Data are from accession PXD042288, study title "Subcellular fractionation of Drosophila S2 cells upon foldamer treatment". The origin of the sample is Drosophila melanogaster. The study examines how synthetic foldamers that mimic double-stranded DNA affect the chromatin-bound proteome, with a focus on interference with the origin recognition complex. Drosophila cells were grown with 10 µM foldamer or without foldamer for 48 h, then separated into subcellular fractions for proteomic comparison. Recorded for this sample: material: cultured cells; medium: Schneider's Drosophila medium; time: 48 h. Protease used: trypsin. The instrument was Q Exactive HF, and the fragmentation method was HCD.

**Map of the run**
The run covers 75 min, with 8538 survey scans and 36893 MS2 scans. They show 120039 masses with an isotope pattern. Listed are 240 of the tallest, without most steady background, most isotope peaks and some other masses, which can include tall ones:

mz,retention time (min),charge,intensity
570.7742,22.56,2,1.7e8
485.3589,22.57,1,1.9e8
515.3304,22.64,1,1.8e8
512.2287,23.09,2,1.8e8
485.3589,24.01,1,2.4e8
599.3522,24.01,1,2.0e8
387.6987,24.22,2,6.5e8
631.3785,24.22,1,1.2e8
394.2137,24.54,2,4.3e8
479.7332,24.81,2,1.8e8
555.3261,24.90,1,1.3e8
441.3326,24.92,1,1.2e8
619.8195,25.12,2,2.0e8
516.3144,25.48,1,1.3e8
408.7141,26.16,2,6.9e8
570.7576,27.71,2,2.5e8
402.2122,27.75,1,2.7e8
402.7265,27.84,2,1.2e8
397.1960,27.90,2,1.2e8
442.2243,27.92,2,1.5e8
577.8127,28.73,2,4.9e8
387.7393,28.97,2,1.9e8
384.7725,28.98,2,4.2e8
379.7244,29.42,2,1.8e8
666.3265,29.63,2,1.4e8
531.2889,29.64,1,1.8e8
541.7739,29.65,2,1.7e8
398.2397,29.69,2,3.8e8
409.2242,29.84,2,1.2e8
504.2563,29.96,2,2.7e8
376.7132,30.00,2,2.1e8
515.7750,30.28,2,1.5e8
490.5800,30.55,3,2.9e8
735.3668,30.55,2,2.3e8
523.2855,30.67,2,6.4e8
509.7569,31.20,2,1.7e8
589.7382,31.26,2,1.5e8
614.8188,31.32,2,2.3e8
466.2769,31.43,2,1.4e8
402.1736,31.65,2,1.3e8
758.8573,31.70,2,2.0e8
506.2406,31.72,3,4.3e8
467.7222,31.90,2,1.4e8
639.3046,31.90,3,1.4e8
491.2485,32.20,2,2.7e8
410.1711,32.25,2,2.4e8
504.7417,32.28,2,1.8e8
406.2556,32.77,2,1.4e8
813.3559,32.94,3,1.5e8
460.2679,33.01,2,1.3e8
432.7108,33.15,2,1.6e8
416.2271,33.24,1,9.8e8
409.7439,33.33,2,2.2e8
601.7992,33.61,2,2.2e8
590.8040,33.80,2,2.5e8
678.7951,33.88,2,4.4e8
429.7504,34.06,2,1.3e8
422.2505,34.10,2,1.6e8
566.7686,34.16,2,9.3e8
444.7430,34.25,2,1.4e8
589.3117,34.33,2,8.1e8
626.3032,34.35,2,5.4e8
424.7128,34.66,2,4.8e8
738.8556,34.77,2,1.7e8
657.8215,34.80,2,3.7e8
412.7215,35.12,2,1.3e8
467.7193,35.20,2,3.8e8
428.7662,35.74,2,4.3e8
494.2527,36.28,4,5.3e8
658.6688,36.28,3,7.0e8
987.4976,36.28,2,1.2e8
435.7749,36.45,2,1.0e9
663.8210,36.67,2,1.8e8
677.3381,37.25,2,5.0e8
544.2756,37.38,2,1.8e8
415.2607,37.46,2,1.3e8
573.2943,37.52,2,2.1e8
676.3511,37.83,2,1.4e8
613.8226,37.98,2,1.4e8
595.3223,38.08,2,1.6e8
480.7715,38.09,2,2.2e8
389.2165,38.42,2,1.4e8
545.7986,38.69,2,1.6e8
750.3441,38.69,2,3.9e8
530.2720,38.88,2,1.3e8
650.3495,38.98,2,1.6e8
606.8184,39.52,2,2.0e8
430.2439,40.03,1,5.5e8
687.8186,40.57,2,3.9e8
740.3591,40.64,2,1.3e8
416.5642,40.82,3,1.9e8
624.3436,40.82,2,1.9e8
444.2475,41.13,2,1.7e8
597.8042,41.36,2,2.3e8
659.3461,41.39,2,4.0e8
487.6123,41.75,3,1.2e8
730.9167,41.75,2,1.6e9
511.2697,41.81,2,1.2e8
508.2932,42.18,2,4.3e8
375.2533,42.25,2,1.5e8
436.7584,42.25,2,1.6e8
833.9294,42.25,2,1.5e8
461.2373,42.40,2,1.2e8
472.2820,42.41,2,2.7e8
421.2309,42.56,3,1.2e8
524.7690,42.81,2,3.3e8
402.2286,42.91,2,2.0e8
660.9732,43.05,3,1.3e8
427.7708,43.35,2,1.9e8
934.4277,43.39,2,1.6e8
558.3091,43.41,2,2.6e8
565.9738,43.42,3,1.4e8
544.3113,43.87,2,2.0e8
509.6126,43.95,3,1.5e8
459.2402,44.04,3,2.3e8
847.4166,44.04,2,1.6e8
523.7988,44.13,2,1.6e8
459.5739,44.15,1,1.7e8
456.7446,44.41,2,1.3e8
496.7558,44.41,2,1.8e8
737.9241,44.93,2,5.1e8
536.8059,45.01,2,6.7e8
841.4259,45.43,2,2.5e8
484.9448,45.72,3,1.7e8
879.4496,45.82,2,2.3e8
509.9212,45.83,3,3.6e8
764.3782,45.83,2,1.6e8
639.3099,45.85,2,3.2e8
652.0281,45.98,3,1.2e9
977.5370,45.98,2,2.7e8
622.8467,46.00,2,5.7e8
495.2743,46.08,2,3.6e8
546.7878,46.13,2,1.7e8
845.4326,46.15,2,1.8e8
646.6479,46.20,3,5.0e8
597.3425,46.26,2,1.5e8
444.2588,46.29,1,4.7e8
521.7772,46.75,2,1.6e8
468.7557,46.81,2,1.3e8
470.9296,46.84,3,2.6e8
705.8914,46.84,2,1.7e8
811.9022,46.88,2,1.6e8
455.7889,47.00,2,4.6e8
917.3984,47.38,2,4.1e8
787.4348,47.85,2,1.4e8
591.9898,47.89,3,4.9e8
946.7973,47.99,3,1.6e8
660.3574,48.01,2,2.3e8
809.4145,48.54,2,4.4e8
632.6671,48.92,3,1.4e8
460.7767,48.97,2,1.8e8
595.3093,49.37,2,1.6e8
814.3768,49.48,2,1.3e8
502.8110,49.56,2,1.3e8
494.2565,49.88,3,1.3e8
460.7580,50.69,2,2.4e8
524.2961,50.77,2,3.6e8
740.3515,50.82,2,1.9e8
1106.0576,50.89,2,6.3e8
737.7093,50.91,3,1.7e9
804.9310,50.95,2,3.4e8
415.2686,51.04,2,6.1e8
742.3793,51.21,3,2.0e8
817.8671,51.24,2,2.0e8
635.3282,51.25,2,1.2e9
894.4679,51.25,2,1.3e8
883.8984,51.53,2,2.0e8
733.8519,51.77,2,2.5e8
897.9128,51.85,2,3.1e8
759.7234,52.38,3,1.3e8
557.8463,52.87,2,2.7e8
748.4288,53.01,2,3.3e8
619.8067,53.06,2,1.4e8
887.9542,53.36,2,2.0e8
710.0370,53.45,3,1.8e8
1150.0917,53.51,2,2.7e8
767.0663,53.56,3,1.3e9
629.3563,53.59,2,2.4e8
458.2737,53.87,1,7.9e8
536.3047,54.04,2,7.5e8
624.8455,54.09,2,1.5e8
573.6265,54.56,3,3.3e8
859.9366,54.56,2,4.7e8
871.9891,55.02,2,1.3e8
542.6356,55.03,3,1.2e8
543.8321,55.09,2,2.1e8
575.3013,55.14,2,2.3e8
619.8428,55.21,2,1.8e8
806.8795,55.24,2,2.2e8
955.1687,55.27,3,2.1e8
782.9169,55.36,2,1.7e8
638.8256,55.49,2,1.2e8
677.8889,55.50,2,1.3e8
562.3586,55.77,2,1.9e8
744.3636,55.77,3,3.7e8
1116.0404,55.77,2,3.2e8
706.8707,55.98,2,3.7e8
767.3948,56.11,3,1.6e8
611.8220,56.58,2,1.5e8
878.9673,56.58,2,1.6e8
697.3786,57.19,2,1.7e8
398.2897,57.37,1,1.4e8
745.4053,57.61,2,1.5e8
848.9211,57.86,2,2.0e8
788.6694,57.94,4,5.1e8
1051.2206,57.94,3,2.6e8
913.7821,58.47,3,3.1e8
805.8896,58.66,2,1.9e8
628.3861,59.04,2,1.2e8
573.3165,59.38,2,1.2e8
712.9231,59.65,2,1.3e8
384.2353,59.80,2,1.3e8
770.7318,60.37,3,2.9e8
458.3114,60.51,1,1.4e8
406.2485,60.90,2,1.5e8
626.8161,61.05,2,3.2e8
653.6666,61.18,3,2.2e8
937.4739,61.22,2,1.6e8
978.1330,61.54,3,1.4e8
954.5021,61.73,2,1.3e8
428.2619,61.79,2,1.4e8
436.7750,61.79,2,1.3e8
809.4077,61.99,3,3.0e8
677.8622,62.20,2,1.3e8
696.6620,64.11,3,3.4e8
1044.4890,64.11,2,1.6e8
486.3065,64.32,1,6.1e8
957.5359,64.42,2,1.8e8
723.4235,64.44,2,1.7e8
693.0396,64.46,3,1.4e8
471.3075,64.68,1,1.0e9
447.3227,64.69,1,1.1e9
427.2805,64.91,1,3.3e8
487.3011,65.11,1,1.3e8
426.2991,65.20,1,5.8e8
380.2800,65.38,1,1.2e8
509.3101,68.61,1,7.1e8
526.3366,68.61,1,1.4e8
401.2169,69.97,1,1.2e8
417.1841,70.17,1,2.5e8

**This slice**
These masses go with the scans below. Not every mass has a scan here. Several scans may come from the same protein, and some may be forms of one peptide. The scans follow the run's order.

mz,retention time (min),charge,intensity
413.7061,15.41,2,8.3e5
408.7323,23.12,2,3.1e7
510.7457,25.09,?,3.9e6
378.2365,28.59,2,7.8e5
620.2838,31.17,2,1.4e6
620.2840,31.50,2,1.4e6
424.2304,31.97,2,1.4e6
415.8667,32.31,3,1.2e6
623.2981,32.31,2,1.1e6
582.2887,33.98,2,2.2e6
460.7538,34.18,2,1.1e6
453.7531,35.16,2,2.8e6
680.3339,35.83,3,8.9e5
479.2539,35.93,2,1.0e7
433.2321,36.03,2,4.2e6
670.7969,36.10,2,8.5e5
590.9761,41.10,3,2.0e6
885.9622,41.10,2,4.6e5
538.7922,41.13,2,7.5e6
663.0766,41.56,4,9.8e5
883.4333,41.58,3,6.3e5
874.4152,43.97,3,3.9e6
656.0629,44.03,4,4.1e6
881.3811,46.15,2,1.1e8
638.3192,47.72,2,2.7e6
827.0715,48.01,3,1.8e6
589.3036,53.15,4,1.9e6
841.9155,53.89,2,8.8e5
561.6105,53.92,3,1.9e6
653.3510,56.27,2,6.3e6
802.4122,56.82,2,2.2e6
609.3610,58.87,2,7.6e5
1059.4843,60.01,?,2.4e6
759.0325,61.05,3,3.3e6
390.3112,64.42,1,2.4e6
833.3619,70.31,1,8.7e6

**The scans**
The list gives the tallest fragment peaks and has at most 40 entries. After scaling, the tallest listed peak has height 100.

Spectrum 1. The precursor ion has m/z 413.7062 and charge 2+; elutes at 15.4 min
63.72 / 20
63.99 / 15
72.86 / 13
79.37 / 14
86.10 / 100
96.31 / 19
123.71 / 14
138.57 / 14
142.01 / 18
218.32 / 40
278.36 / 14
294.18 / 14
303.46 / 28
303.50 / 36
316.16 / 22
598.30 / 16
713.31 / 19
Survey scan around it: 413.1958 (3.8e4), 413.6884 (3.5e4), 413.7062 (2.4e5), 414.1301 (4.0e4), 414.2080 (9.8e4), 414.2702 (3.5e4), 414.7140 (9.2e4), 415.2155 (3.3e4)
Candidate: LDEQHGK (tentative)
From: Prefoldin subunit 3 (mgr, Q9VGP6), if the peptide is right
Ions assigned: 86.10 is imm L/I, 598.30 is y5, 713.31 is y6

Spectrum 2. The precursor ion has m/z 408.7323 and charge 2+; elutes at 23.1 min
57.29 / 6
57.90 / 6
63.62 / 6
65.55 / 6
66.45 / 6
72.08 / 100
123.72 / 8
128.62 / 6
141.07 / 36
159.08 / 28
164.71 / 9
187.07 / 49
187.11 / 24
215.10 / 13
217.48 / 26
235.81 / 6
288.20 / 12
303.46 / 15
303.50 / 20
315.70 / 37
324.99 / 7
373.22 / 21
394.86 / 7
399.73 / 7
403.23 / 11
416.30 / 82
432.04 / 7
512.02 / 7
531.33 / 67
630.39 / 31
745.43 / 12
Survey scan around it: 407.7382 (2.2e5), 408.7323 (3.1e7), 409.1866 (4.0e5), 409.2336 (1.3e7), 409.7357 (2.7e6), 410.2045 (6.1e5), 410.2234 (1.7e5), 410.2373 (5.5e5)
Candidate: ADVEVRK (leaning)
From: H/ACA ribonucleoprotein complex subunit 4 (Nop60B, O44081), if the peptide is right
Ions assigned: 72.08 is imm V, 159.08 is a2, 187.07 is b2, 187.11 is int DV-CO, 215.10 is int DV, 315.70 is y5++, 373.22 is y6++, 399.73 is parent-H2O++, 531.33 is y4, 630.39 is y5, 745.43 is y6

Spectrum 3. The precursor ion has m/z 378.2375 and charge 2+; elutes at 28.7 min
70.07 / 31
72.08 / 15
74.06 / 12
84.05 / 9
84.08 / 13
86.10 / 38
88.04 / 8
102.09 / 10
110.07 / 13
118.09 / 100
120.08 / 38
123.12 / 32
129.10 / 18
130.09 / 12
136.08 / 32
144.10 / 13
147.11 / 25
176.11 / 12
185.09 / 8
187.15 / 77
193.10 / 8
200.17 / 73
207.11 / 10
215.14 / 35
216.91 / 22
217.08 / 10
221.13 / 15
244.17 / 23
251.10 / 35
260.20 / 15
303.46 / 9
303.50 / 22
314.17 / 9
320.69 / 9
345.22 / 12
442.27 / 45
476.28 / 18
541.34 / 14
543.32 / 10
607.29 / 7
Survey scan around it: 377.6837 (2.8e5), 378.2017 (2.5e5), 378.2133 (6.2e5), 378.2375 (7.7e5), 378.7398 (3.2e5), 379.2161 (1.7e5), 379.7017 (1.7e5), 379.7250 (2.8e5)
Candidate: TLVPPTK (fairly confident)
From: Prefoldin subunit 3 (mgr, Q9VGP6)
Ions assigned: 70.07 is imm P, 72.08 is imm V, 74.06 is a1, 84.08 is imm K-NH3, 86.10 is imm L/I, 129.10 is y1-H2O, 130.09 is y1-NH3, 147.11 is y1, 187.15 is a2, 215.14 is b2, 345.22 is y3, 442.27 is y4, 541.34 is y5

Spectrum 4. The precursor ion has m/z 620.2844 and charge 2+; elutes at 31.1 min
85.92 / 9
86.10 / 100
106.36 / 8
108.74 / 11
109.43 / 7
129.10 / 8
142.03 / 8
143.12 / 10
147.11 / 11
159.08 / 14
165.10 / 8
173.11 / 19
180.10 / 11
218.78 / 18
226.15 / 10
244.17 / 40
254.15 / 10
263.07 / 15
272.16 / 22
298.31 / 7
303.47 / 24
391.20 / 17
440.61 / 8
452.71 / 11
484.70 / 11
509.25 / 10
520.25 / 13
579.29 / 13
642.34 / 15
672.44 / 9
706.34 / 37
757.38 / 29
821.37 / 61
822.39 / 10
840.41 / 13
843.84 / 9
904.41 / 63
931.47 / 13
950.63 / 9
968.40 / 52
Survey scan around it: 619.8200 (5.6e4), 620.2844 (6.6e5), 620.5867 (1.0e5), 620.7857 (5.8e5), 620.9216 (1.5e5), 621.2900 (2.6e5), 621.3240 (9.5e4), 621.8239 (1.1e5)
Candidate: TGIM[Oxidation]DSVEM[Oxidation]PK (confident)
From: Prefoldin subunit 3 (mgr, Q9VGP6)
Ions assigned: 86.10 is imm L/I, 129.10 is y1-H2O, 147.11 is y1, 159.08 is b2, 226.15 is y2-H2O, 244.17 is y2, 254.15 is b3-H2O, 263.07 is int M[Oxidation]D, 272.16 is b3, 391.20 is y3, 452.71 is y8-CH4SO++, 484.70 is y8++, 520.25 is y4, 706.34 is y6, 757.38 is y7-CH4SO, 821.37 is y7, 904.41 is y8-CH4SO, 968.40 is y8

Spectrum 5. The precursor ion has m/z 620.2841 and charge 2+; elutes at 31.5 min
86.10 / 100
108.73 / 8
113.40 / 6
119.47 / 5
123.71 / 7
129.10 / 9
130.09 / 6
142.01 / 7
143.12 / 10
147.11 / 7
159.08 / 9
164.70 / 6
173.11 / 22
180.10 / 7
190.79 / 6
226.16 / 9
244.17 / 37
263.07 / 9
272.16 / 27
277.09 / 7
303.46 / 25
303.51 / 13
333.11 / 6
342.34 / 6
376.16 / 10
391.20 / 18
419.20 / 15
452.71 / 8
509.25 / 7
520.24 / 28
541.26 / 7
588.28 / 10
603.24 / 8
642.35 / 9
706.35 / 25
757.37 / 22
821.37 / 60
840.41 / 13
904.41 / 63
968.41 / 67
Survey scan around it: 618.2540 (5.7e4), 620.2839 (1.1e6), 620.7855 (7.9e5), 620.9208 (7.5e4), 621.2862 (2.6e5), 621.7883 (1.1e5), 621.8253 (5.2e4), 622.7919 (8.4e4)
The same precursor as scan 4 and at about the same time. Recurring here: that scan's b3, y1, y2, y3, y4, y6, y7 and y8.
Candidate: TGIM[Oxidation]DSVEM[Oxidation]PK (confident)
From: Prefoldin subunit 3 (mgr, Q9VGP6)
Ions assigned: 86.10 is imm L/I, 129.10 is y1-H2O, 130.09 is y1-NH3, 147.11 is y1, 159.08 is b2, 226.16 is y2-H2O, 244.17 is y2, 263.07 is int M[Oxidation]D, 272.16 is b3, 277.09 is int EM[Oxidation], 376.16 is int IM[Oxidation]D, 391.20 is y3, 419.20 is b4, 520.24 is y4, 588.28 is parent-CH4SO++, 603.24 is b6-H2O, 642.35 is y6-CH4SO, 706.35 is y6, 757.37 is y7-CH4SO, 821.37 is y7, 904.41 is y8-CH4SO, 968.41 is y8

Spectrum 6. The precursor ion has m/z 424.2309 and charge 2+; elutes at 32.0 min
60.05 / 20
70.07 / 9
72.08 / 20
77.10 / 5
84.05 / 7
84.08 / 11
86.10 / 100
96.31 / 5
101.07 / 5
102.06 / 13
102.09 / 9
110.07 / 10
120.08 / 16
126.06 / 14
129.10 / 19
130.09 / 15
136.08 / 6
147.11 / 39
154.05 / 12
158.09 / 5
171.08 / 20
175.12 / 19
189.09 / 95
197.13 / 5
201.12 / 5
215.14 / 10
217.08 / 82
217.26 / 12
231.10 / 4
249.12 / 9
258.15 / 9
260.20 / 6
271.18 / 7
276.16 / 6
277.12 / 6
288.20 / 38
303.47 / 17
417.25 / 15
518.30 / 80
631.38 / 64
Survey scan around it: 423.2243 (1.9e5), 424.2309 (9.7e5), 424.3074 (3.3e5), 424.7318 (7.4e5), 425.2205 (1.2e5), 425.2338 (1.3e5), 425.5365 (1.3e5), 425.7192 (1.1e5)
Candidate: SEITELR (fairly confident)
From: Keratin, type I cytoskeletal 10 (KRT10, P13645, Homo sapiens) (or a close relative), a common contaminant
Ions assigned: 60.05 is a1, 84.05 is imm E-H2O, 86.10 is imm L/I, 102.06 is imm E, 158.09 is y1-NH3, 175.12 is y1, 189.09 is a2, 197.13 is int IT-H2O, 215.14 is int IT, 217.08 is b2, 231.10 is int TE, 271.18 is y2-NH3, 288.20 is y2, 417.25 is y3, 518.30 is y4, 631.38 is y5

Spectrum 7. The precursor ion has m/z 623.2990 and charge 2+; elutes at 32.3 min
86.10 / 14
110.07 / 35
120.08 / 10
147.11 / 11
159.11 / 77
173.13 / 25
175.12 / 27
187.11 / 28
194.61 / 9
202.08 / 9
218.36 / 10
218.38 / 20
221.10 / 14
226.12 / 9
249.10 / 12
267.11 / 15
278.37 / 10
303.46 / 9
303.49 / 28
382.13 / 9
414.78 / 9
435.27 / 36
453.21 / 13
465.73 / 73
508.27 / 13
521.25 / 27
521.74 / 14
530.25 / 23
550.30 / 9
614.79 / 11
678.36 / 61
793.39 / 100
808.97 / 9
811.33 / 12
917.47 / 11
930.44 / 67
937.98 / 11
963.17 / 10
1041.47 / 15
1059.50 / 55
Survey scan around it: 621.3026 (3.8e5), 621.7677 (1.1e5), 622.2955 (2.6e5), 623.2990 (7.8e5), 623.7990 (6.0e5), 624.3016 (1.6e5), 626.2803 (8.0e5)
Candidate: SVEHDQDFLR (confident)
From: Prefoldin subunit 3 (mgr, Q9VGP6)
Ions assigned: 86.10 is imm L/I, 110.07 is imm H, 120.08 is imm F, 159.11 is a2, 175.12 is y1, 187.11 is b2, 249.10 is int EH-H2O, 267.11 is int EH, 435.27 is y3, 453.21 is b4, 465.73 is y7++, 521.25 is y8-H2O++, 530.25 is y8++, 550.30 is y4, 614.79 is parent-NH3++, 678.36 is y5, 793.39 is y6, 811.33 is b7, 930.44 is y7, 1041.47 is y8-H2O, 1059.50 is y8

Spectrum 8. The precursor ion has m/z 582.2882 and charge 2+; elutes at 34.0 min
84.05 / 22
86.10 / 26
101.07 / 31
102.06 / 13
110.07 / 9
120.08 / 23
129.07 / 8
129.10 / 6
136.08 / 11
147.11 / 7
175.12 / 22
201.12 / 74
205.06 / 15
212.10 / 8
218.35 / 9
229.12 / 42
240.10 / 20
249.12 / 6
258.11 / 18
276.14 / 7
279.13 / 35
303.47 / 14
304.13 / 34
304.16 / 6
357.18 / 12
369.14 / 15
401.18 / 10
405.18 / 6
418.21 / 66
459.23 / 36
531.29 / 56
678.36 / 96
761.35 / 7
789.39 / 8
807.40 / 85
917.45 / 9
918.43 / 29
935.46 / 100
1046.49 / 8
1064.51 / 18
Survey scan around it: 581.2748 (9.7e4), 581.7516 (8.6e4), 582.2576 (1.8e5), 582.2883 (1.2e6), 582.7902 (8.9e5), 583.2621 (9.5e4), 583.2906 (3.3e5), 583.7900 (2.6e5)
Candidate: VEQEFINER (confident)
From: DNA polymerase interacting tetratricopeptide repeat-containing, protein of 47 kDa (Dpit47, A1Z6M6)
Ions assigned: 84.05 is imm E-H2O, 86.10 is imm L/I, 101.07 is imm Q, 102.06 is imm E, 120.08 is imm F, 175.12 is y1, 201.12 is a2, 229.12 is b2, 240.10 is int EQ-H2O, 258.11 is int EQ, 304.16 is y2, 357.18 is b3, 401.18 is y3-NH3, 405.18 is int QEF, 418.21 is y3, 459.23 is y7-H2O++, 531.29 is y4, 678.36 is y5, 789.39 is y6-H2O, 807.40 is y6, 917.45 is y7-H2O, 918.43 is y7-NH3, 935.46 is y7, 1046.49 is y8-H2O, 1064.51 is y8

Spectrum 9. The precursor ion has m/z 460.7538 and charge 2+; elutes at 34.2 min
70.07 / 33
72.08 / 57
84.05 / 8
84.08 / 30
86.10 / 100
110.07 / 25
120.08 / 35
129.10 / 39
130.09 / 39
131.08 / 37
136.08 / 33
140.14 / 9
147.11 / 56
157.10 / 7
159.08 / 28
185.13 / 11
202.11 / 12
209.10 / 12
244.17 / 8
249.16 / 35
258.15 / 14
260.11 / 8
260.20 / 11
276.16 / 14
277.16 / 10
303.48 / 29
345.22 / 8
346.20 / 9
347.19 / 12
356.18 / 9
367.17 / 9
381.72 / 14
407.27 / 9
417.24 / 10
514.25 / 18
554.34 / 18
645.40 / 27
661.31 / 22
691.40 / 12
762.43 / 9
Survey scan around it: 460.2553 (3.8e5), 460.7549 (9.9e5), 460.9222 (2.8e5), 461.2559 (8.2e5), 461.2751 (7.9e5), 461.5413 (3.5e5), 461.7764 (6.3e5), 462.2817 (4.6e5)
Candidate: SAAHFFIK (confident)
From: DNA polymerase interacting tetratricopeptide repeat-containing, protein of 47 kDa (Dpit47, A1Z6M6)
Ions assigned: 84.08 is imm K-NH3, 86.10 is imm L/I, 110.07 is imm H, 120.08 is imm F, 129.10 is y1-H2O, 130.09 is y1-NH3, 131.08 is a2, 147.11 is y1, 159.08 is b2, 209.10 is int AH, 260.20 is y2, 346.20 is y5++, 356.18 is int AHF, 367.17 is b4, 381.72 is y6++, 407.27 is y3, 417.24 is y7++, 514.25 is b5, 554.34 is y4, 661.31 is b6, 691.40 is y5, 762.43 is y6

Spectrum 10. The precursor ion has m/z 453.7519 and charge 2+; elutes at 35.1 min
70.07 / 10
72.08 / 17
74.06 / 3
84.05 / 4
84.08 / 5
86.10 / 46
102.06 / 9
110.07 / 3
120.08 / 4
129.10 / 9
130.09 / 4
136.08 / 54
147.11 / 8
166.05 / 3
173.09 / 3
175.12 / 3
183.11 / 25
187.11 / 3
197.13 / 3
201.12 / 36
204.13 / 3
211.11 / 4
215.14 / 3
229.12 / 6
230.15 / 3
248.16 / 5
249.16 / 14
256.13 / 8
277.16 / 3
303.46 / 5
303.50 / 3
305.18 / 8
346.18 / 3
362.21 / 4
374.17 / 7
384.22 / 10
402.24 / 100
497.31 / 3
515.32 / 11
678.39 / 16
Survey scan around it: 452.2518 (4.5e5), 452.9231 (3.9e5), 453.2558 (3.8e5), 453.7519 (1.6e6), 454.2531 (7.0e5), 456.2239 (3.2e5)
Candidate: EVYLPGTK (confident)
From: Glutamate-rich WD repeat-containing protein 1 (l(2)09851, Q8SYL1)
Ions assigned: 70.07 is imm P, 72.08 is imm V, 74.06 is imm T, 84.05 is imm E-H2O, 84.08 is imm K-NH3, 86.10 is imm L/I, 102.06 is a1, 129.10 is y1-H2O, 130.09 is y1-NH3, 136.08 is imm Y, 147.11 is y1, 201.12 is a2, 211.11 is b2-H2O, 229.12 is b2, 230.15 is y2-H2O, 248.16 is y2, 249.16 is y5-H2O++, 256.13 is int PGT, 277.16 is int YL, 305.18 is y3, 374.17 is b3-H2O, 384.22 is y4-H2O, 402.24 is y4, 497.31 is y5-H2O, 515.32 is y5, 678.39 is y6

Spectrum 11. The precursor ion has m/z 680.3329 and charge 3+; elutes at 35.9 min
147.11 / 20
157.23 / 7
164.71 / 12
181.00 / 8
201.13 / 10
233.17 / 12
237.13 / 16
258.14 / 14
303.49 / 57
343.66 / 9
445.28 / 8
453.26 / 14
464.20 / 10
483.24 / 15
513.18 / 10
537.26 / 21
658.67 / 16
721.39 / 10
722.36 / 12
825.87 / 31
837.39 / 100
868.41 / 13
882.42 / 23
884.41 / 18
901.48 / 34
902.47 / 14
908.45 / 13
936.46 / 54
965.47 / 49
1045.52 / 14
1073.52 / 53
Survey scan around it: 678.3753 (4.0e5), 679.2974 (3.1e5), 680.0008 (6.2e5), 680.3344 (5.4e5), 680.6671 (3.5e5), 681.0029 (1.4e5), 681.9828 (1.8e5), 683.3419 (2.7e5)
Candidate: RAPQPGDDVHPM[Oxidation]FEGLQK selected as M+1 (confident)
From: DNA polymerase interacting tetratricopeptide repeat-containing, protein of 47 kDa (Dpit47, A1Z6M6)
Ions assigned: 147.11 is y1, 237.13 is int VH, 258.14 is y2-NH3, 445.28 is y4, 453.26 is b4, 483.24 is y8++, 537.26 is b10++, 658.67 is parent-CH4SO+++, 721.39 is y6, 722.36 is b7, 825.87 is b15++, 837.39 is b8, 868.41 is y7, 882.42 is b16++, 901.48 is y8-CH4SO, 936.46 is b9, 965.47 is y8, 1045.52 is a10, 1073.52 is b10

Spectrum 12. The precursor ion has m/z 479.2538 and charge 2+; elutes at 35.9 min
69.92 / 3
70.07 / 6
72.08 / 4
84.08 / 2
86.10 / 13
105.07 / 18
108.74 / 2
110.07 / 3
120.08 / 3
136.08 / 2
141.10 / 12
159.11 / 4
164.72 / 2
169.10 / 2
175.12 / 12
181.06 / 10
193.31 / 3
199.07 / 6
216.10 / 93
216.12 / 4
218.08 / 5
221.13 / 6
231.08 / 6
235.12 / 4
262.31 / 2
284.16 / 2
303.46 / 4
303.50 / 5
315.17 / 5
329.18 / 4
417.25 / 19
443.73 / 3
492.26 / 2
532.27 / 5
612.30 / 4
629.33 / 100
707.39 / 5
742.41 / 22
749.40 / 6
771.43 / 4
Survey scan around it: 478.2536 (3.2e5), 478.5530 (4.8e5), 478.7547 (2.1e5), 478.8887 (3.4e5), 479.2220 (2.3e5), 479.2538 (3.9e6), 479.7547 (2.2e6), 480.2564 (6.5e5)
Candidate: SQIPDLER (confident)
From: Prefoldin subunit 3 (mgr, Q9VGP6)
Ions assigned: 70.07 is imm P, 86.10 is imm L/I, 175.12 is y1, 199.07 is b2-NH3, 216.10 is b2, 315.17 is y5++, 329.18 is b3, 417.25 is y3, 532.27 is y4, 612.30 is y5-NH3, 629.33 is y5, 742.41 is y6

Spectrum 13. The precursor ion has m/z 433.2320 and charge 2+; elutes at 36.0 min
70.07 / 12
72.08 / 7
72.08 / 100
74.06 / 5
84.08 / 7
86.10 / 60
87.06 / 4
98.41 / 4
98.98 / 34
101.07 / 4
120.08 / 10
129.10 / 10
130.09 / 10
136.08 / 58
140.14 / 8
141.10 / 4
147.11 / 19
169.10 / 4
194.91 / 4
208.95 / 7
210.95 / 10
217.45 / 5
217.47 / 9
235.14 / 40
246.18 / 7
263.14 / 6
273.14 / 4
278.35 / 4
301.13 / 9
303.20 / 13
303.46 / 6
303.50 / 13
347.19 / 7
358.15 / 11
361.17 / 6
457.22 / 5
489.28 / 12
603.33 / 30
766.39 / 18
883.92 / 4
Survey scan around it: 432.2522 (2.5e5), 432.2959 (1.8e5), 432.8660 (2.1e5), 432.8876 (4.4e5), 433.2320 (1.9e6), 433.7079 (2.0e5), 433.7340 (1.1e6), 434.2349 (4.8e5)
Candidate: VYNWGVK (confident)
From: Prefoldin subunit 3 (mgr, Q9VGP6)
Ions assigned: 72.08 is imm V, 84.08 is imm K-NH3, 87.06 is imm N, 129.10 is y1-H2O, 130.09 is y1-NH3, 136.08 is imm Y, 147.11 is y1, 235.14 is a2, 246.18 is y2, 263.14 is b2, 273.14 is int NW-CO, 301.13 is int NW, 303.20 is y3, 358.15 is int NWG, 457.22 is int NWGV, 489.28 is y4, 603.33 is y5, 766.39 is y6

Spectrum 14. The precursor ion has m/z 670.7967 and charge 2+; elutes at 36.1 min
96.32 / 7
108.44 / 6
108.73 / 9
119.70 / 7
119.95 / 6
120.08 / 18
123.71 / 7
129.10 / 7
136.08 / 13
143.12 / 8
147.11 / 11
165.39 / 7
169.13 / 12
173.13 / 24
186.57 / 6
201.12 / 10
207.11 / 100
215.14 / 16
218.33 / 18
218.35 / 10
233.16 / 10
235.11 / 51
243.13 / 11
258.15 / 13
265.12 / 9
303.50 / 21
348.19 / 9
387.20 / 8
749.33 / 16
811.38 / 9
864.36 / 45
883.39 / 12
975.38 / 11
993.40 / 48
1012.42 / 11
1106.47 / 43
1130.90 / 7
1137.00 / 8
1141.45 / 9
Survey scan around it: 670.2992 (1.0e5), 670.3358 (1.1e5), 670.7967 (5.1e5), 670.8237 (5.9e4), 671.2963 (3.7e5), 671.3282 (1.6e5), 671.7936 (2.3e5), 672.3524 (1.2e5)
Candidate: SFLEDDTEEQK (confident)
From: GM01918p (HP1b, Q95SE0)
Ions assigned: 120.08 is imm F, 129.10 is y1-H2O, 147.11 is y1, 207.11 is a2, 215.14 is int LE-CO, 235.11 is b2, 243.13 is int LE, 258.15 is y2-NH3, 348.19 is b3, 749.33 is y6, 864.36 is y7, 975.38 is y8-H2O, 993.40 is y8, 1106.47 is y9

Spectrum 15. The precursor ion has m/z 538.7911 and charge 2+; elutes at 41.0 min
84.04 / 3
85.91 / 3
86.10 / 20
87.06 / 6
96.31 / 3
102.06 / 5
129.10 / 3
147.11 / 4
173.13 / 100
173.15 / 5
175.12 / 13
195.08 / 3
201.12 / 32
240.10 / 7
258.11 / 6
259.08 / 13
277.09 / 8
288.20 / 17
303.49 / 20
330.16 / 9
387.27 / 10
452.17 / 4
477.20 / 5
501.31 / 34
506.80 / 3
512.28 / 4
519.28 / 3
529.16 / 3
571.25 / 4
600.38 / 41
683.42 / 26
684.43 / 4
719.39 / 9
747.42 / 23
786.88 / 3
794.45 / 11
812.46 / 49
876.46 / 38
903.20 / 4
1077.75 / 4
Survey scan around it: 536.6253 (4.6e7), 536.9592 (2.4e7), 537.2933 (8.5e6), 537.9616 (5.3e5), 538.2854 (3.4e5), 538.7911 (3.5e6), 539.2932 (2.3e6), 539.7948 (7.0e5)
Candidate: SLEM[Oxidation]VNVLR (confident)
From: Prefoldin subunit 3 (mgr, Q9VGP6)
Ions assigned: 84.04 is imm E-H2O, 86.10 is imm L/I, 87.06 is imm N, 102.06 is imm E, 173.13 is a2, 175.12 is y1, 201.12 is b2, 259.08 is int EM[Oxidation]-H2O, 277.09 is int EM[Oxidation], 288.20 is y2, 330.16 is b3, 387.27 is y3, 477.20 is b4, 501.31 is y4, 600.38 is y5, 683.42 is y6-CH4SO, 747.42 is y6, 812.46 is y7-CH4SO, 876.46 is y7

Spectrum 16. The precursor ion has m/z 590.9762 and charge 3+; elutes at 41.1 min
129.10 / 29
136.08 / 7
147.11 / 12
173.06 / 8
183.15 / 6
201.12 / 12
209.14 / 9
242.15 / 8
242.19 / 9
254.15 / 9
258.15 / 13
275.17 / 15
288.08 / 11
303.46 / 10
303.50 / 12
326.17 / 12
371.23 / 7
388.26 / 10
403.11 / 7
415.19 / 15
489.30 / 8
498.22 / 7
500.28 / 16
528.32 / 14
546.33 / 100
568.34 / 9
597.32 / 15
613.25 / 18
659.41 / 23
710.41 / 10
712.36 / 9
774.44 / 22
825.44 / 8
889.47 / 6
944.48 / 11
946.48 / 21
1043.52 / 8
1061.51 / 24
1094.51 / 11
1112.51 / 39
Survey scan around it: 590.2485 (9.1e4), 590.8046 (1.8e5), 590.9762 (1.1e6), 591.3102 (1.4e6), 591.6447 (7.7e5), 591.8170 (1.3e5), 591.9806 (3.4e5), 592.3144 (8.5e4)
Candidate: IKEEPLDGDDIGTLQK (confident)
From: H/ACA ribonucleoprotein complex subunit 4 (Nop60B, O44081)
Ions assigned: 129.10 is y1-H2O, 147.11 is y1, 173.06 is int DG, 242.15 is int LQ, 242.19 is b2, 258.15 is y2-NH3, 275.17 is y2, 288.08 is int DGD, 326.17 is int PLD, 371.23 is b3, 388.26 is y3, 403.11 is int DGDD, 489.30 is y4, 498.22 is int PLDGD, 500.28 is b4, 528.32 is y5-H2O, 546.33 is y5, 597.32 is b5, 613.25 is int PLDGDD, 659.41 is y6, 710.41 is b6, 774.44 is y7, 825.44 is b7, 889.47 is y8, 946.48 is y9, 1061.51 is y10, 1094.51 is b10-H2O, 1112.51 is b10

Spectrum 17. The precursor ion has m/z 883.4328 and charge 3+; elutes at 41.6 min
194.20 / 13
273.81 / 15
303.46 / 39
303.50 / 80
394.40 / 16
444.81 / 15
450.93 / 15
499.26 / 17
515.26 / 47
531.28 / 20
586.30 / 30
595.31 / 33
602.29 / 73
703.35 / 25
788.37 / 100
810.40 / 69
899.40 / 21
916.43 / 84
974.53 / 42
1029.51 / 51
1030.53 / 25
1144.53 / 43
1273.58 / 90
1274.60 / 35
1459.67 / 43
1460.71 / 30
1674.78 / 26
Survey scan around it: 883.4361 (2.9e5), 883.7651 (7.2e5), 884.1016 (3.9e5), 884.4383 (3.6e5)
Candidate: VDQRPLAGHSQSVEDLQWSPNER (confident)
From: Glutamate-rich WD repeat-containing protein 1 (l(2)09851, Q8SYL1)
Ions assigned: 499.26 is b4, 515.26 is y4, 531.28 is b10++, 586.30 is b11-H2O++, 595.31 is b11++, 602.29 is y5, 788.37 is y6, 810.40 is b15++, 899.40 is y7-NH3, 916.43 is y7, 974.53 is b9, 1029.51 is y8, 1144.53 is y9, 1273.58 is y10, 1459.67 is y12, 1674.78 is y14

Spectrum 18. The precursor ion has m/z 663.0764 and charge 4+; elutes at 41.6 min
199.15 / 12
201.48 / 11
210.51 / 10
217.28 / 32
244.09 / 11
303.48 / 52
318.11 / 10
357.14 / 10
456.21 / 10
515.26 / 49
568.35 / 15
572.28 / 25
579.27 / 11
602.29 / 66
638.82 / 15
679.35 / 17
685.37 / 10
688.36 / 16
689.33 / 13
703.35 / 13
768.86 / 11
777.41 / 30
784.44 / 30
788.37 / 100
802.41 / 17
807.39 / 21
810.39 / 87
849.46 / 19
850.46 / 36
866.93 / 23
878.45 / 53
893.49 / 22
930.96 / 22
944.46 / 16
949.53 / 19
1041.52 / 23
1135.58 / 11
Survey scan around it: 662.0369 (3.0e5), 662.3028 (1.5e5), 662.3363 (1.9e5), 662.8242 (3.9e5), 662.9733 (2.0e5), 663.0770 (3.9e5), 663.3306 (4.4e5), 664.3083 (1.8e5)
Candidate: VDQRPLAGHSQSVEDLQWSPNER selected as M+1 (fairly confident)
From: Glutamate-rich WD repeat-containing protein 1 (l(2)09851, Q8SYL1)
Ions assigned: 244.09 is int DQ, 515.26 is y4, 602.29 is y5, 638.82 is b12++, 679.35 is b13-H2O++, 688.36 is b13++, 788.37 is y6, 810.39 is b15++, 866.93 is b16++, 930.96 is b17++

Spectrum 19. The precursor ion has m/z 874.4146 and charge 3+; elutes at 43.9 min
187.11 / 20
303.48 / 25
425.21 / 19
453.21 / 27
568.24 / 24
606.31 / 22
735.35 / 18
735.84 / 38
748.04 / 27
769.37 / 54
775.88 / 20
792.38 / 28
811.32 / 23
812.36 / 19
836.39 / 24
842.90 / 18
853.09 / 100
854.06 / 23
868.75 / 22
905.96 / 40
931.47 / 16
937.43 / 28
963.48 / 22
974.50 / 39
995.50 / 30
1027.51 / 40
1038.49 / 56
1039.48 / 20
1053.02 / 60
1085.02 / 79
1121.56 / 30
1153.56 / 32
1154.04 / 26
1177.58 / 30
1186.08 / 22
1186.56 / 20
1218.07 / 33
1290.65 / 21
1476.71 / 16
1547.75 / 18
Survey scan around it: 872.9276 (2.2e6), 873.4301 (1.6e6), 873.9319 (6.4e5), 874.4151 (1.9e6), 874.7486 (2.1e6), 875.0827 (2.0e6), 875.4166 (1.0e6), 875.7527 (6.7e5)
Relative to scan 7, this peptide measures about 1375.64 Da heavier. Recurring here: scan 7's b2, b4 and b7. Moved by the same mass, divided by the ion's charge: that scan's y7++ to 1153.56 (y19++ here), y8++ to 1218.07 (y20++ here).
Candidate: SVEHDQDFLRDQITTTEVNM[Oxidation]AR (confident)
From: Prefoldin subunit 3 (mgr, Q9VGP6)
Ions assigned: 187.11 is b2, 425.21 is a4, 453.21 is b4, 568.24 is b5, 606.31 is y5, 735.35 is y6, 735.84 is b12++, 769.37 is y19+++, 775.88 is y13++, 792.38 is b13++, 811.32 is b7, 836.39 is y7, 842.90 is b14++, 853.09 is parent-CH4SO+++, 868.75 is parent-NH3+++, 905.96 is y15++, 931.47 is y16-CH4SO++, 937.43 is y8, 963.48 is y16++, 974.50 is y9-CH4SO, 995.50 is y17-CH4SO++, 1027.51 is y17++, 1038.49 is y9, 1053.02 is y18-CH4SO++, 1085.02 is y18++, 1121.56 is y19-CH4SO++, 1153.56 is y19++, 1218.07 is y20++

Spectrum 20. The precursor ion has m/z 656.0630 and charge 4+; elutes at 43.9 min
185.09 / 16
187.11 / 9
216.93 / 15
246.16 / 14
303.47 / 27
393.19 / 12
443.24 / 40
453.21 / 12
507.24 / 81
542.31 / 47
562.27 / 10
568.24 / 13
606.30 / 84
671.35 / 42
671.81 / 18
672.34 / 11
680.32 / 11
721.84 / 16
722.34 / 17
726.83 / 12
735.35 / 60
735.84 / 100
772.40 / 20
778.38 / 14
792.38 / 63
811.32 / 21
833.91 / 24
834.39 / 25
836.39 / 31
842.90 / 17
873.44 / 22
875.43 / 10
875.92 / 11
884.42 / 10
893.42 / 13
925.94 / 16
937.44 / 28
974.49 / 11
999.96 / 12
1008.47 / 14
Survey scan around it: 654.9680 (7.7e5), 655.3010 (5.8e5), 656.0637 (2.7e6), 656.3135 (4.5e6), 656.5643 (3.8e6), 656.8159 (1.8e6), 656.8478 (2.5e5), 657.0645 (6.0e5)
Same neutral mass as scan 19, at another charge and at about the same time. Recurring here: scan 19's b7, b12++, b13++, b14++, y5, y6, y7 and y8.
Candidate: SVEHDQDFLRDQITTTEVNM[Oxidation]AR (confident)
From: Prefoldin subunit 3 (mgr, Q9VGP6)
Ions assigned: 187.11 is b2, 246.16 is y2, 393.19 is y3, 443.24 is y4-CH4SO, 453.21 is b4, 507.24 is y4, 542.31 is y5-CH4SO, 562.27 is b14+++, 568.24 is b5, 606.30 is y5, 671.35 is y6-CH4SO, 671.81 is b11++, 726.83 is b12-H2O++, 735.35 is y6, 735.84 is b12++, 772.40 is y7-CH4SO, 792.38 is b13++, 811.32 is b7, 834.39 is b14-NH3++, 836.39 is y7, 842.90 is b14++, 873.44 is y8-CH4SO, 884.42 is b15-H2O++, 893.42 is b15++, 937.44 is y8, 974.49 is y9-CH4SO, 999.96 is b17-NH3++, 1008.47 is b17++

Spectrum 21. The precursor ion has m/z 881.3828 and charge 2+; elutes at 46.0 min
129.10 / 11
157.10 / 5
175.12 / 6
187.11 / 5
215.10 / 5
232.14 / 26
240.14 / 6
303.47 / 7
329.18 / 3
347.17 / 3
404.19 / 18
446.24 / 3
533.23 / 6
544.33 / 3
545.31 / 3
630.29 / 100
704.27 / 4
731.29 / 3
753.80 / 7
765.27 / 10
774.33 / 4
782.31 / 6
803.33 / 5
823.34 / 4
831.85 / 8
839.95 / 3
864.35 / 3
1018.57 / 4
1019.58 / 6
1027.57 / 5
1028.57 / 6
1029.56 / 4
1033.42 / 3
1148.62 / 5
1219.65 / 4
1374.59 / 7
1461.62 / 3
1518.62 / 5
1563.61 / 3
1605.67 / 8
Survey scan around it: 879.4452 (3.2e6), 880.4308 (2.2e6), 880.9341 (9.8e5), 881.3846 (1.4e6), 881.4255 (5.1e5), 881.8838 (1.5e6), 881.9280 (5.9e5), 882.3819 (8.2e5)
Candidate: unknown

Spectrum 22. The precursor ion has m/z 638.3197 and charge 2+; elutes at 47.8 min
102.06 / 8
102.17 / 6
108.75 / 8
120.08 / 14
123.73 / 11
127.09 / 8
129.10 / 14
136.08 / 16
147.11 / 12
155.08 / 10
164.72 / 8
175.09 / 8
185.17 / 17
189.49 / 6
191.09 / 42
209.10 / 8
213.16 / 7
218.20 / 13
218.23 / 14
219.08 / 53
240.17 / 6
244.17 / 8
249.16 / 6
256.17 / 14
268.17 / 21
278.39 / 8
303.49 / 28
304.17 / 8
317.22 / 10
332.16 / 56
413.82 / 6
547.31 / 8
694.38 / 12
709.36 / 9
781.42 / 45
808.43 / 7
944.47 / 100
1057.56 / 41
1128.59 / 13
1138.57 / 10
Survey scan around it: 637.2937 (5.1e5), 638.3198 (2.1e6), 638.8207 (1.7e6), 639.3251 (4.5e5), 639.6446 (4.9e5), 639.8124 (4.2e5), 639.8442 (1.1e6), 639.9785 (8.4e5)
Candidate: M[Oxidation]AIYSFTEGIK (confident)
From: DNA polymerase interacting tetratricopeptide repeat-containing, protein of 47 kDa (Dpit47, A1Z6M6)
Ions assigned: 102.06 is imm E, 120.08 is imm F, 129.10 is y1-H2O, 136.08 is imm Y, 147.11 is y1, 155.08 is b2-CH4SO, 191.09 is a2, 219.08 is b2, 268.17 is b3-CH4SO, 304.17 is a3, 317.22 is y3, 332.16 is b3, 547.31 is y5, 694.38 is y6, 781.42 is y7, 944.47 is y8, 1057.56 is y9, 1128.59 is y10

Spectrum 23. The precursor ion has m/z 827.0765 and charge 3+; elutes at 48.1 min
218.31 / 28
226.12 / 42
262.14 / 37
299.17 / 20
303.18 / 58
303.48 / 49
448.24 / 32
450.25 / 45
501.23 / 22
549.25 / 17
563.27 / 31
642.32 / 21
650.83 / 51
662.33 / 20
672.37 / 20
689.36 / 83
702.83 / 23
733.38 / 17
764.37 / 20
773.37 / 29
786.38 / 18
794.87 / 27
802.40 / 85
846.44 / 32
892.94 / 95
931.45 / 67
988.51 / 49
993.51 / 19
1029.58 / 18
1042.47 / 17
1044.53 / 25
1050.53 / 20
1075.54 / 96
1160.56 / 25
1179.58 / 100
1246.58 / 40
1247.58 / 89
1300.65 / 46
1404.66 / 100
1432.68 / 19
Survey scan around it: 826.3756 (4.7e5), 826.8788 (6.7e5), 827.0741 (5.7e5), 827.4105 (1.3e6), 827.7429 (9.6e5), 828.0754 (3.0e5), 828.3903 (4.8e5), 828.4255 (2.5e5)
Candidate: LAHQPLGEFGEPQSGEISAIDQR (fairly confident)
From: Nuclear pore complex protein Nup107 (Nup107, Q9V466)
Ions assigned: 303.18 is y2, 450.25 is b4, 642.32 is y12-NH3++, 650.83 is y12++, 689.36 is y6, 846.44 is b8, 988.51 is y9, 993.51 is b9, 1050.53 is b10, 1075.54 is y10, 1179.58 is b11, 1300.65 is y12

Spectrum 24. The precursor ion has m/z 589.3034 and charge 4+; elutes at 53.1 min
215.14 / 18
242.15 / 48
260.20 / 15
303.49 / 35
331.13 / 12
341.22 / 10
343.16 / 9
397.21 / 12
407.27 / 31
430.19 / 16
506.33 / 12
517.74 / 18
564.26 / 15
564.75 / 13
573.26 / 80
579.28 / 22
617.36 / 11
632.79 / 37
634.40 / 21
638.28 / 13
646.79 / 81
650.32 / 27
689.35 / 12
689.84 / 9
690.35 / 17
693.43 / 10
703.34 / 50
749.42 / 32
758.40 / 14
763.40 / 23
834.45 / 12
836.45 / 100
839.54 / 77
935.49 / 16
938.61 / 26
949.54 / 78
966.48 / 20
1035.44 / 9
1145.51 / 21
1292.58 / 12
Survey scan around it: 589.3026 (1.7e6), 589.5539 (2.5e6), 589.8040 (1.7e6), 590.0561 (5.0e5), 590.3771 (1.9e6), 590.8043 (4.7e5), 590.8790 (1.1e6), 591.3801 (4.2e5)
Candidate: KEDEERETQFLLSDQVFIK (confident)
From: Prefoldin subunit 3 (mgr, Q9VGP6)
Ions assigned: 260.20 is y2, 331.13 is int SDQ, 343.16 is int DQV, 407.27 is y3, 430.19 is int SDQV, 506.33 is y4, 564.26 is b9-H2O++, 564.75 is b9-NH3++, 573.26 is b9++, 617.36 is y5-NH3, 634.40 is y5, 638.28 is b10-NH3++, 646.79 is b10++, 703.34 is b11++, 749.42 is y6, 836.45 is y7, 949.54 is y8, 1145.51 is b9, 1292.58 is b10

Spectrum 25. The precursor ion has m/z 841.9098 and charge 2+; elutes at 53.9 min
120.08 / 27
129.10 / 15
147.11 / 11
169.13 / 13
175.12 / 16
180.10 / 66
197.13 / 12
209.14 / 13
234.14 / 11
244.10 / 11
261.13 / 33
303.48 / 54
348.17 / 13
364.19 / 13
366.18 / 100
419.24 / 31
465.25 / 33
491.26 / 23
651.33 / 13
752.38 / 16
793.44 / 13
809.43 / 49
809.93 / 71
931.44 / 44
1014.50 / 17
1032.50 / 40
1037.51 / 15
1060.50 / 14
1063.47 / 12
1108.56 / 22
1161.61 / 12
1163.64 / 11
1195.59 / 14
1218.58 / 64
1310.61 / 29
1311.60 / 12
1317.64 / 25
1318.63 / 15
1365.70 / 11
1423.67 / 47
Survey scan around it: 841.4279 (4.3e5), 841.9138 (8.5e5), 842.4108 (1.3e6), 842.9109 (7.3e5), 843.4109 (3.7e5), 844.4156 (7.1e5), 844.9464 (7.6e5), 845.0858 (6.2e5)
Candidate: DIHVWTPVEDGTWK (fairly confident)
From: Glutamate-rich WD repeat-containing protein 1 (l(2)09851, Q8SYL1)
Ions assigned: 129.10 is y1-H2O, 147.11 is y1, 348.17 is b3-H2O, 366.18 is b3, 465.25 is b4, 491.26 is y4, 651.33 is b5, 752.38 is b6, 931.44 is y8, 1014.50 is y9-H2O, 1032.50 is y9, 1218.58 is y10, 1317.64 is y11

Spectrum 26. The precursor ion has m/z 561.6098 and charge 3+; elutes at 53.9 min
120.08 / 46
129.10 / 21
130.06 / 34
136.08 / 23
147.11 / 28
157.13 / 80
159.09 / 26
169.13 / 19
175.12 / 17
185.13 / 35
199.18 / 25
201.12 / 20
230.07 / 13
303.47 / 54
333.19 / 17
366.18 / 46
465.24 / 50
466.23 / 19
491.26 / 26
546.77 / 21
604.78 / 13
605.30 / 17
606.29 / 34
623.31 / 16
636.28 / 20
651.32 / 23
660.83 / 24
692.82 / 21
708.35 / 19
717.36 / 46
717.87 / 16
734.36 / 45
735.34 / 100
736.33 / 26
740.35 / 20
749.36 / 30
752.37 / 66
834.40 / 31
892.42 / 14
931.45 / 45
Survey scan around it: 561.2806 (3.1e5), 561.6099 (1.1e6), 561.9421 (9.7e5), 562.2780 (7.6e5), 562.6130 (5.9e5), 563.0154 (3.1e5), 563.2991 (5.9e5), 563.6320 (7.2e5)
Same neutral mass as scan 25, at another charge and at about the same time. The peaks in common include scan 25's b3, b4, b5, b6, y1, y4 and y8.
Candidate: DIHVWTPVEDGTWK (confident)
From: Glutamate-rich WD repeat-containing protein 1 (l(2)09851, Q8SYL1)
Ions assigned: 129.10 is y1-H2O, 147.11 is y1, 159.09 is imm W, 201.12 is a2, 333.19 is y2, 366.18 is b3, 465.24 is b4, 466.23 is y8++, 491.26 is y4, 606.29 is y5, 651.32 is b5, 734.36 is b6-H2O, 735.34 is y6, 752.37 is b6, 834.40 is y7, 931.45 is y8

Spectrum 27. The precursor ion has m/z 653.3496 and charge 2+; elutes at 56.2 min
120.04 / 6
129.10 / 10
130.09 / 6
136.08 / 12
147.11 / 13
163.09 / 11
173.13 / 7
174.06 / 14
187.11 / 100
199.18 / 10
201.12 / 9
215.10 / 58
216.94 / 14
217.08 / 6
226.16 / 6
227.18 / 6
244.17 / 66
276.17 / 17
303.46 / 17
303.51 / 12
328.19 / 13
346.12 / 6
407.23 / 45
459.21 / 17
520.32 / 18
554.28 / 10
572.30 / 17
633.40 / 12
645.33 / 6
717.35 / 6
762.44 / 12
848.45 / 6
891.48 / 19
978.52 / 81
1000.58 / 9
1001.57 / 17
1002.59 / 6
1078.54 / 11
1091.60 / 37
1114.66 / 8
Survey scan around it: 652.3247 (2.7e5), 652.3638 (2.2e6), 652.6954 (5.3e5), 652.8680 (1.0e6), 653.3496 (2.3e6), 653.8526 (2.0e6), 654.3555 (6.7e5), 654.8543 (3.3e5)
Candidate: DVLSEELLYPK (confident)
From: DNA polymerase interacting tetratricopeptide repeat-containing, protein of 47 kDa (Dpit47, A1Z6M6)
Ions assigned: 129.10 is y1-H2O, 130.09 is y1-NH3, 136.08 is imm Y, 147.11 is y1, 173.13 is int LS-CO, 187.11 is a2, 199.18 is int LL-CO, 201.12 is int LS, 215.10 is b2, 217.08 is int SE, 226.16 is y2-H2O, 227.18 is int LL, 244.17 is y2, 328.19 is b3, 346.12 is int SEE, 407.23 is y3, 459.21 is int LSEE, 520.32 is y4, 633.40 is y5, 762.44 is y6, 891.48 is y7, 978.52 is y8, 1091.60 is y9

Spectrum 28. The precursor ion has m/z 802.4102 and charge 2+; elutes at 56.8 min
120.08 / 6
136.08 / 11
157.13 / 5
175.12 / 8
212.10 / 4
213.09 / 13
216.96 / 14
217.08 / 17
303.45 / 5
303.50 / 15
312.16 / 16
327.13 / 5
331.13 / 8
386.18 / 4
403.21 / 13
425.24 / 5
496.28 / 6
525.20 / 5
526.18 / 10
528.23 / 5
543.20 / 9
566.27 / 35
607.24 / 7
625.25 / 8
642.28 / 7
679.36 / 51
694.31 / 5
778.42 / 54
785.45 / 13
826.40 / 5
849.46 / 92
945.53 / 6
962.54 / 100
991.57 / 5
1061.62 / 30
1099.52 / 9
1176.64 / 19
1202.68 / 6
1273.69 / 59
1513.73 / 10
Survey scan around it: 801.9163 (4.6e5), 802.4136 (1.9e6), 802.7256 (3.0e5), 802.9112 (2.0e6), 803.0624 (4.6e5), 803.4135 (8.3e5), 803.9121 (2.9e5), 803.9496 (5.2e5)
Candidate: TDNPDVLAVLYNNR (confident)
From: DNA polymerase interacting tetratricopeptide repeat-containing, protein of 47 kDa (Dpit47, A1Z6M6)
Ions assigned: 136.08 is imm Y, 175.12 is y1, 212.10 is int NP, 213.09 is int PD, 217.08 is b2, 312.16 is int PDV, 327.13 is int DNP, 331.13 is b3, 386.18 is y3-NH3, 403.21 is y3, 425.24 is int PDVL, 496.28 is int PDVLA, 525.20 is b5-H2O, 526.18 is b5-NH3, 543.20 is b5, 566.27 is y4, 625.25 is b6-NH3, 642.28 is b6, 679.36 is y5, 778.42 is y6, 826.40 is b8, 849.46 is y7, 962.54 is y8, 1061.62 is y9, 1176.64 is y10, 1273.69 is y11

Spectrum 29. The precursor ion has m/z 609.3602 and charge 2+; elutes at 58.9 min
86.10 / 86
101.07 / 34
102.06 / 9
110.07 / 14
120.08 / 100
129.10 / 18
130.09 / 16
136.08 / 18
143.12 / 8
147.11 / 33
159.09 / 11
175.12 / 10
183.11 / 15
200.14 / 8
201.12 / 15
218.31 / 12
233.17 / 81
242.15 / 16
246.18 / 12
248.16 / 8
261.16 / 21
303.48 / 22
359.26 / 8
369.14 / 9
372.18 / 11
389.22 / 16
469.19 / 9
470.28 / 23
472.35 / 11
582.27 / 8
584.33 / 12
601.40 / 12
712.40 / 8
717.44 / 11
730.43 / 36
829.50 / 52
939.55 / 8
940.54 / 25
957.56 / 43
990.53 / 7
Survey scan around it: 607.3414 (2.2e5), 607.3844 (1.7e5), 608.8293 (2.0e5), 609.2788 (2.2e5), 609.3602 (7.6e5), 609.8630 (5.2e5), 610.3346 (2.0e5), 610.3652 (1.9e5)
Candidate: FLQVEELLVK (confident)
From: L-aminoadipate-semialdehyde dehydrogenase-phosphopantetheinyl transferase (eap, Q8SXB3)
Ions assigned: 86.10 is imm L/I, 101.07 is imm Q, 102.06 is imm E, 120.08 is imm F, 129.10 is y1-H2O, 130.09 is y1-NH3, 147.11 is y1, 233.17 is a2, 242.15 is int LQ, 246.18 is y2, 261.16 is b2, 359.26 is y3, 372.18 is int EEL, 389.22 is b3, 470.28 is b4-H2O, 472.35 is y4, 601.40 is y5, 730.43 is y6, 829.50 is y7, 939.55 is y8-H2O, 940.54 is y8-NH3, 957.56 is y8

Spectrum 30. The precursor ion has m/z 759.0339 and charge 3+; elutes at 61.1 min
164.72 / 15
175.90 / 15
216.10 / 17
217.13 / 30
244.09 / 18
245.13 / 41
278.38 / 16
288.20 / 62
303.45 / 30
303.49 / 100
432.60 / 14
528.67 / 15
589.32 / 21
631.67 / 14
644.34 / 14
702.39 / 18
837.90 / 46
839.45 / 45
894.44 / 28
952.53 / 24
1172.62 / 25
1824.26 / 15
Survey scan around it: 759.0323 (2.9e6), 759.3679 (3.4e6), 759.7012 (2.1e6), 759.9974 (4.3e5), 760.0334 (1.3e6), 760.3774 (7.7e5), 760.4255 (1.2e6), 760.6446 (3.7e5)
Candidate: NEPFIASGGDDGYLHIWDLR (fairly confident)
From: Glutamate-rich WD repeat-containing protein 1 (l(2)09851, Q8SYL1)
Ions assigned: 216.10 is a2, 217.13 is int PF-CO, 244.09 is b2, 245.13 is int PF, 288.20 is y2, 589.32 is y4, 702.39 is y5, 837.90 is y15++, 839.45 is y6, 894.44 is y16++, 952.53 is y7, 1172.62 is y9

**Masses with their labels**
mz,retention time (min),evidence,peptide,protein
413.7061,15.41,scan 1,LDEQHGK (only a guess),"mgr, if the peptide is right"
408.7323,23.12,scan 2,ADVEVRK (uncertain),"Nop60B, if the peptide is right"
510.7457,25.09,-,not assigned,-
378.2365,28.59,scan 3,TLVPPTK,mgr
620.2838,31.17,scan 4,TGIM[Oxidation]DSVEM[Oxidation]PK,mgr
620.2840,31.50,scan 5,TGIM[Oxidation]DSVEM[Oxidation]PK,mgr
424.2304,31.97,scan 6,SEITELR,"KRT10 of Homo sapiens (or a close relative), a contaminant"
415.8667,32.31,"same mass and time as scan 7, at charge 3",SVEHDQDFLR,mgr
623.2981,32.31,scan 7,SVEHDQDFLR,mgr
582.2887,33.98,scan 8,VEQEFINER,Dpit47
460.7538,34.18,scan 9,SAAHFFIK,Dpit47
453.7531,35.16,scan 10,EVYLPGTK,Glutamate-rich WD repeat-containing protein 1 (Q8SYL1)
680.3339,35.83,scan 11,RAPQPGDDVHPM[Oxidation]FEGLQK selected as M+1,Dpit47
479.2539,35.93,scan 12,SQIPDLER,mgr
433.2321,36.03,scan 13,VYNWGVK,mgr
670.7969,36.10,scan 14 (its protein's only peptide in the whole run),SFLEDDTEEQK,HP1b (rests on one peptide)
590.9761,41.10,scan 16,IKEEPLDGDDIGTLQK,Nop60B
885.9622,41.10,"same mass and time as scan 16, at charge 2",IKEEPLDGDDIGTLQK,Nop60B
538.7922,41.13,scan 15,SLEM[Oxidation]VNVLR,mgr
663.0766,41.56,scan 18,VDQRPLAGHSQSVEDLQWSPNER selected as M+1,Glutamate-rich WD repeat-containing protein 1 (Q8SYL1)
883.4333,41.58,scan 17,VDQRPLAGHSQSVEDLQWSPNER,Glutamate-rich WD repeat-containing protein 1 (Q8SYL1)
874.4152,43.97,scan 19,SVEHDQDFLRDQITTTEVNM[Oxidation]AR,mgr
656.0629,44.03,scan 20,SVEHDQDFLRDQITTTEVNM[Oxidation]AR,mgr
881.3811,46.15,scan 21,not assigned,-
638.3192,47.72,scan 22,M[Oxidation]AIYSFTEGIK,Dpit47
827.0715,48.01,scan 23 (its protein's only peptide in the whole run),LAHQPLGEFGEPQSGEISAIDQR,Nup107 (rests on one peptide)
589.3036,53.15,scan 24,KEDEERETQFLLSDQVFIK,mgr
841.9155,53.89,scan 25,DIHVWTPVEDGTWK,Glutamate-rich WD repeat-containing protein 1 (Q8SYL1)
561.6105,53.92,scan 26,DIHVWTPVEDGTWK,Glutamate-rich WD repeat-containing protein 1 (Q8SYL1)
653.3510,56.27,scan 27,DVLSEELLYPK,Dpit47
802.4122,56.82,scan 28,TDNPDVLAVLYNNR,Dpit47
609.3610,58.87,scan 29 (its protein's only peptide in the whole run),FLQVEELLVK,eap (rests on one peptide)
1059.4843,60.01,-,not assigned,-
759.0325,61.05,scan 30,NEPFIASGGDDGYLHIWDLR,Glutamate-rich WD repeat-containing protein 1 (Q8SYL1)
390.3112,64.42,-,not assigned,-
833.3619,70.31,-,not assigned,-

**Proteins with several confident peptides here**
- Scans 3, 4, 5, 7, 12, 13, 15, 19, 20 and 24: 8 peptides of Prefoldin subunit 3 (mgr, Q9VGP6). These scans cover residues 2-12, 74-116 and 152-180 of its 194 residues. Scan 1 may belong here too.
- Scans 8, 9, 11, 22, 27 and 28: 6 peptides of DNA polymerase interacting tetratricopeptide repeat-containing, protein of 47 kDa (Dpit47, A1Z6M6). These scans cover residues 60-77, 109-119, 122-143, 254-264 and 381-389 of its 396 residues.
- Scans 10, 17, 18, 25, 26 and 30: 4 peptides of Glutamate-rich WD repeat-containing protein 1 (l(2)09851, Q8SYL1). These scans cover residues 42-49, 246-282 and 327-346 of its 456 residues.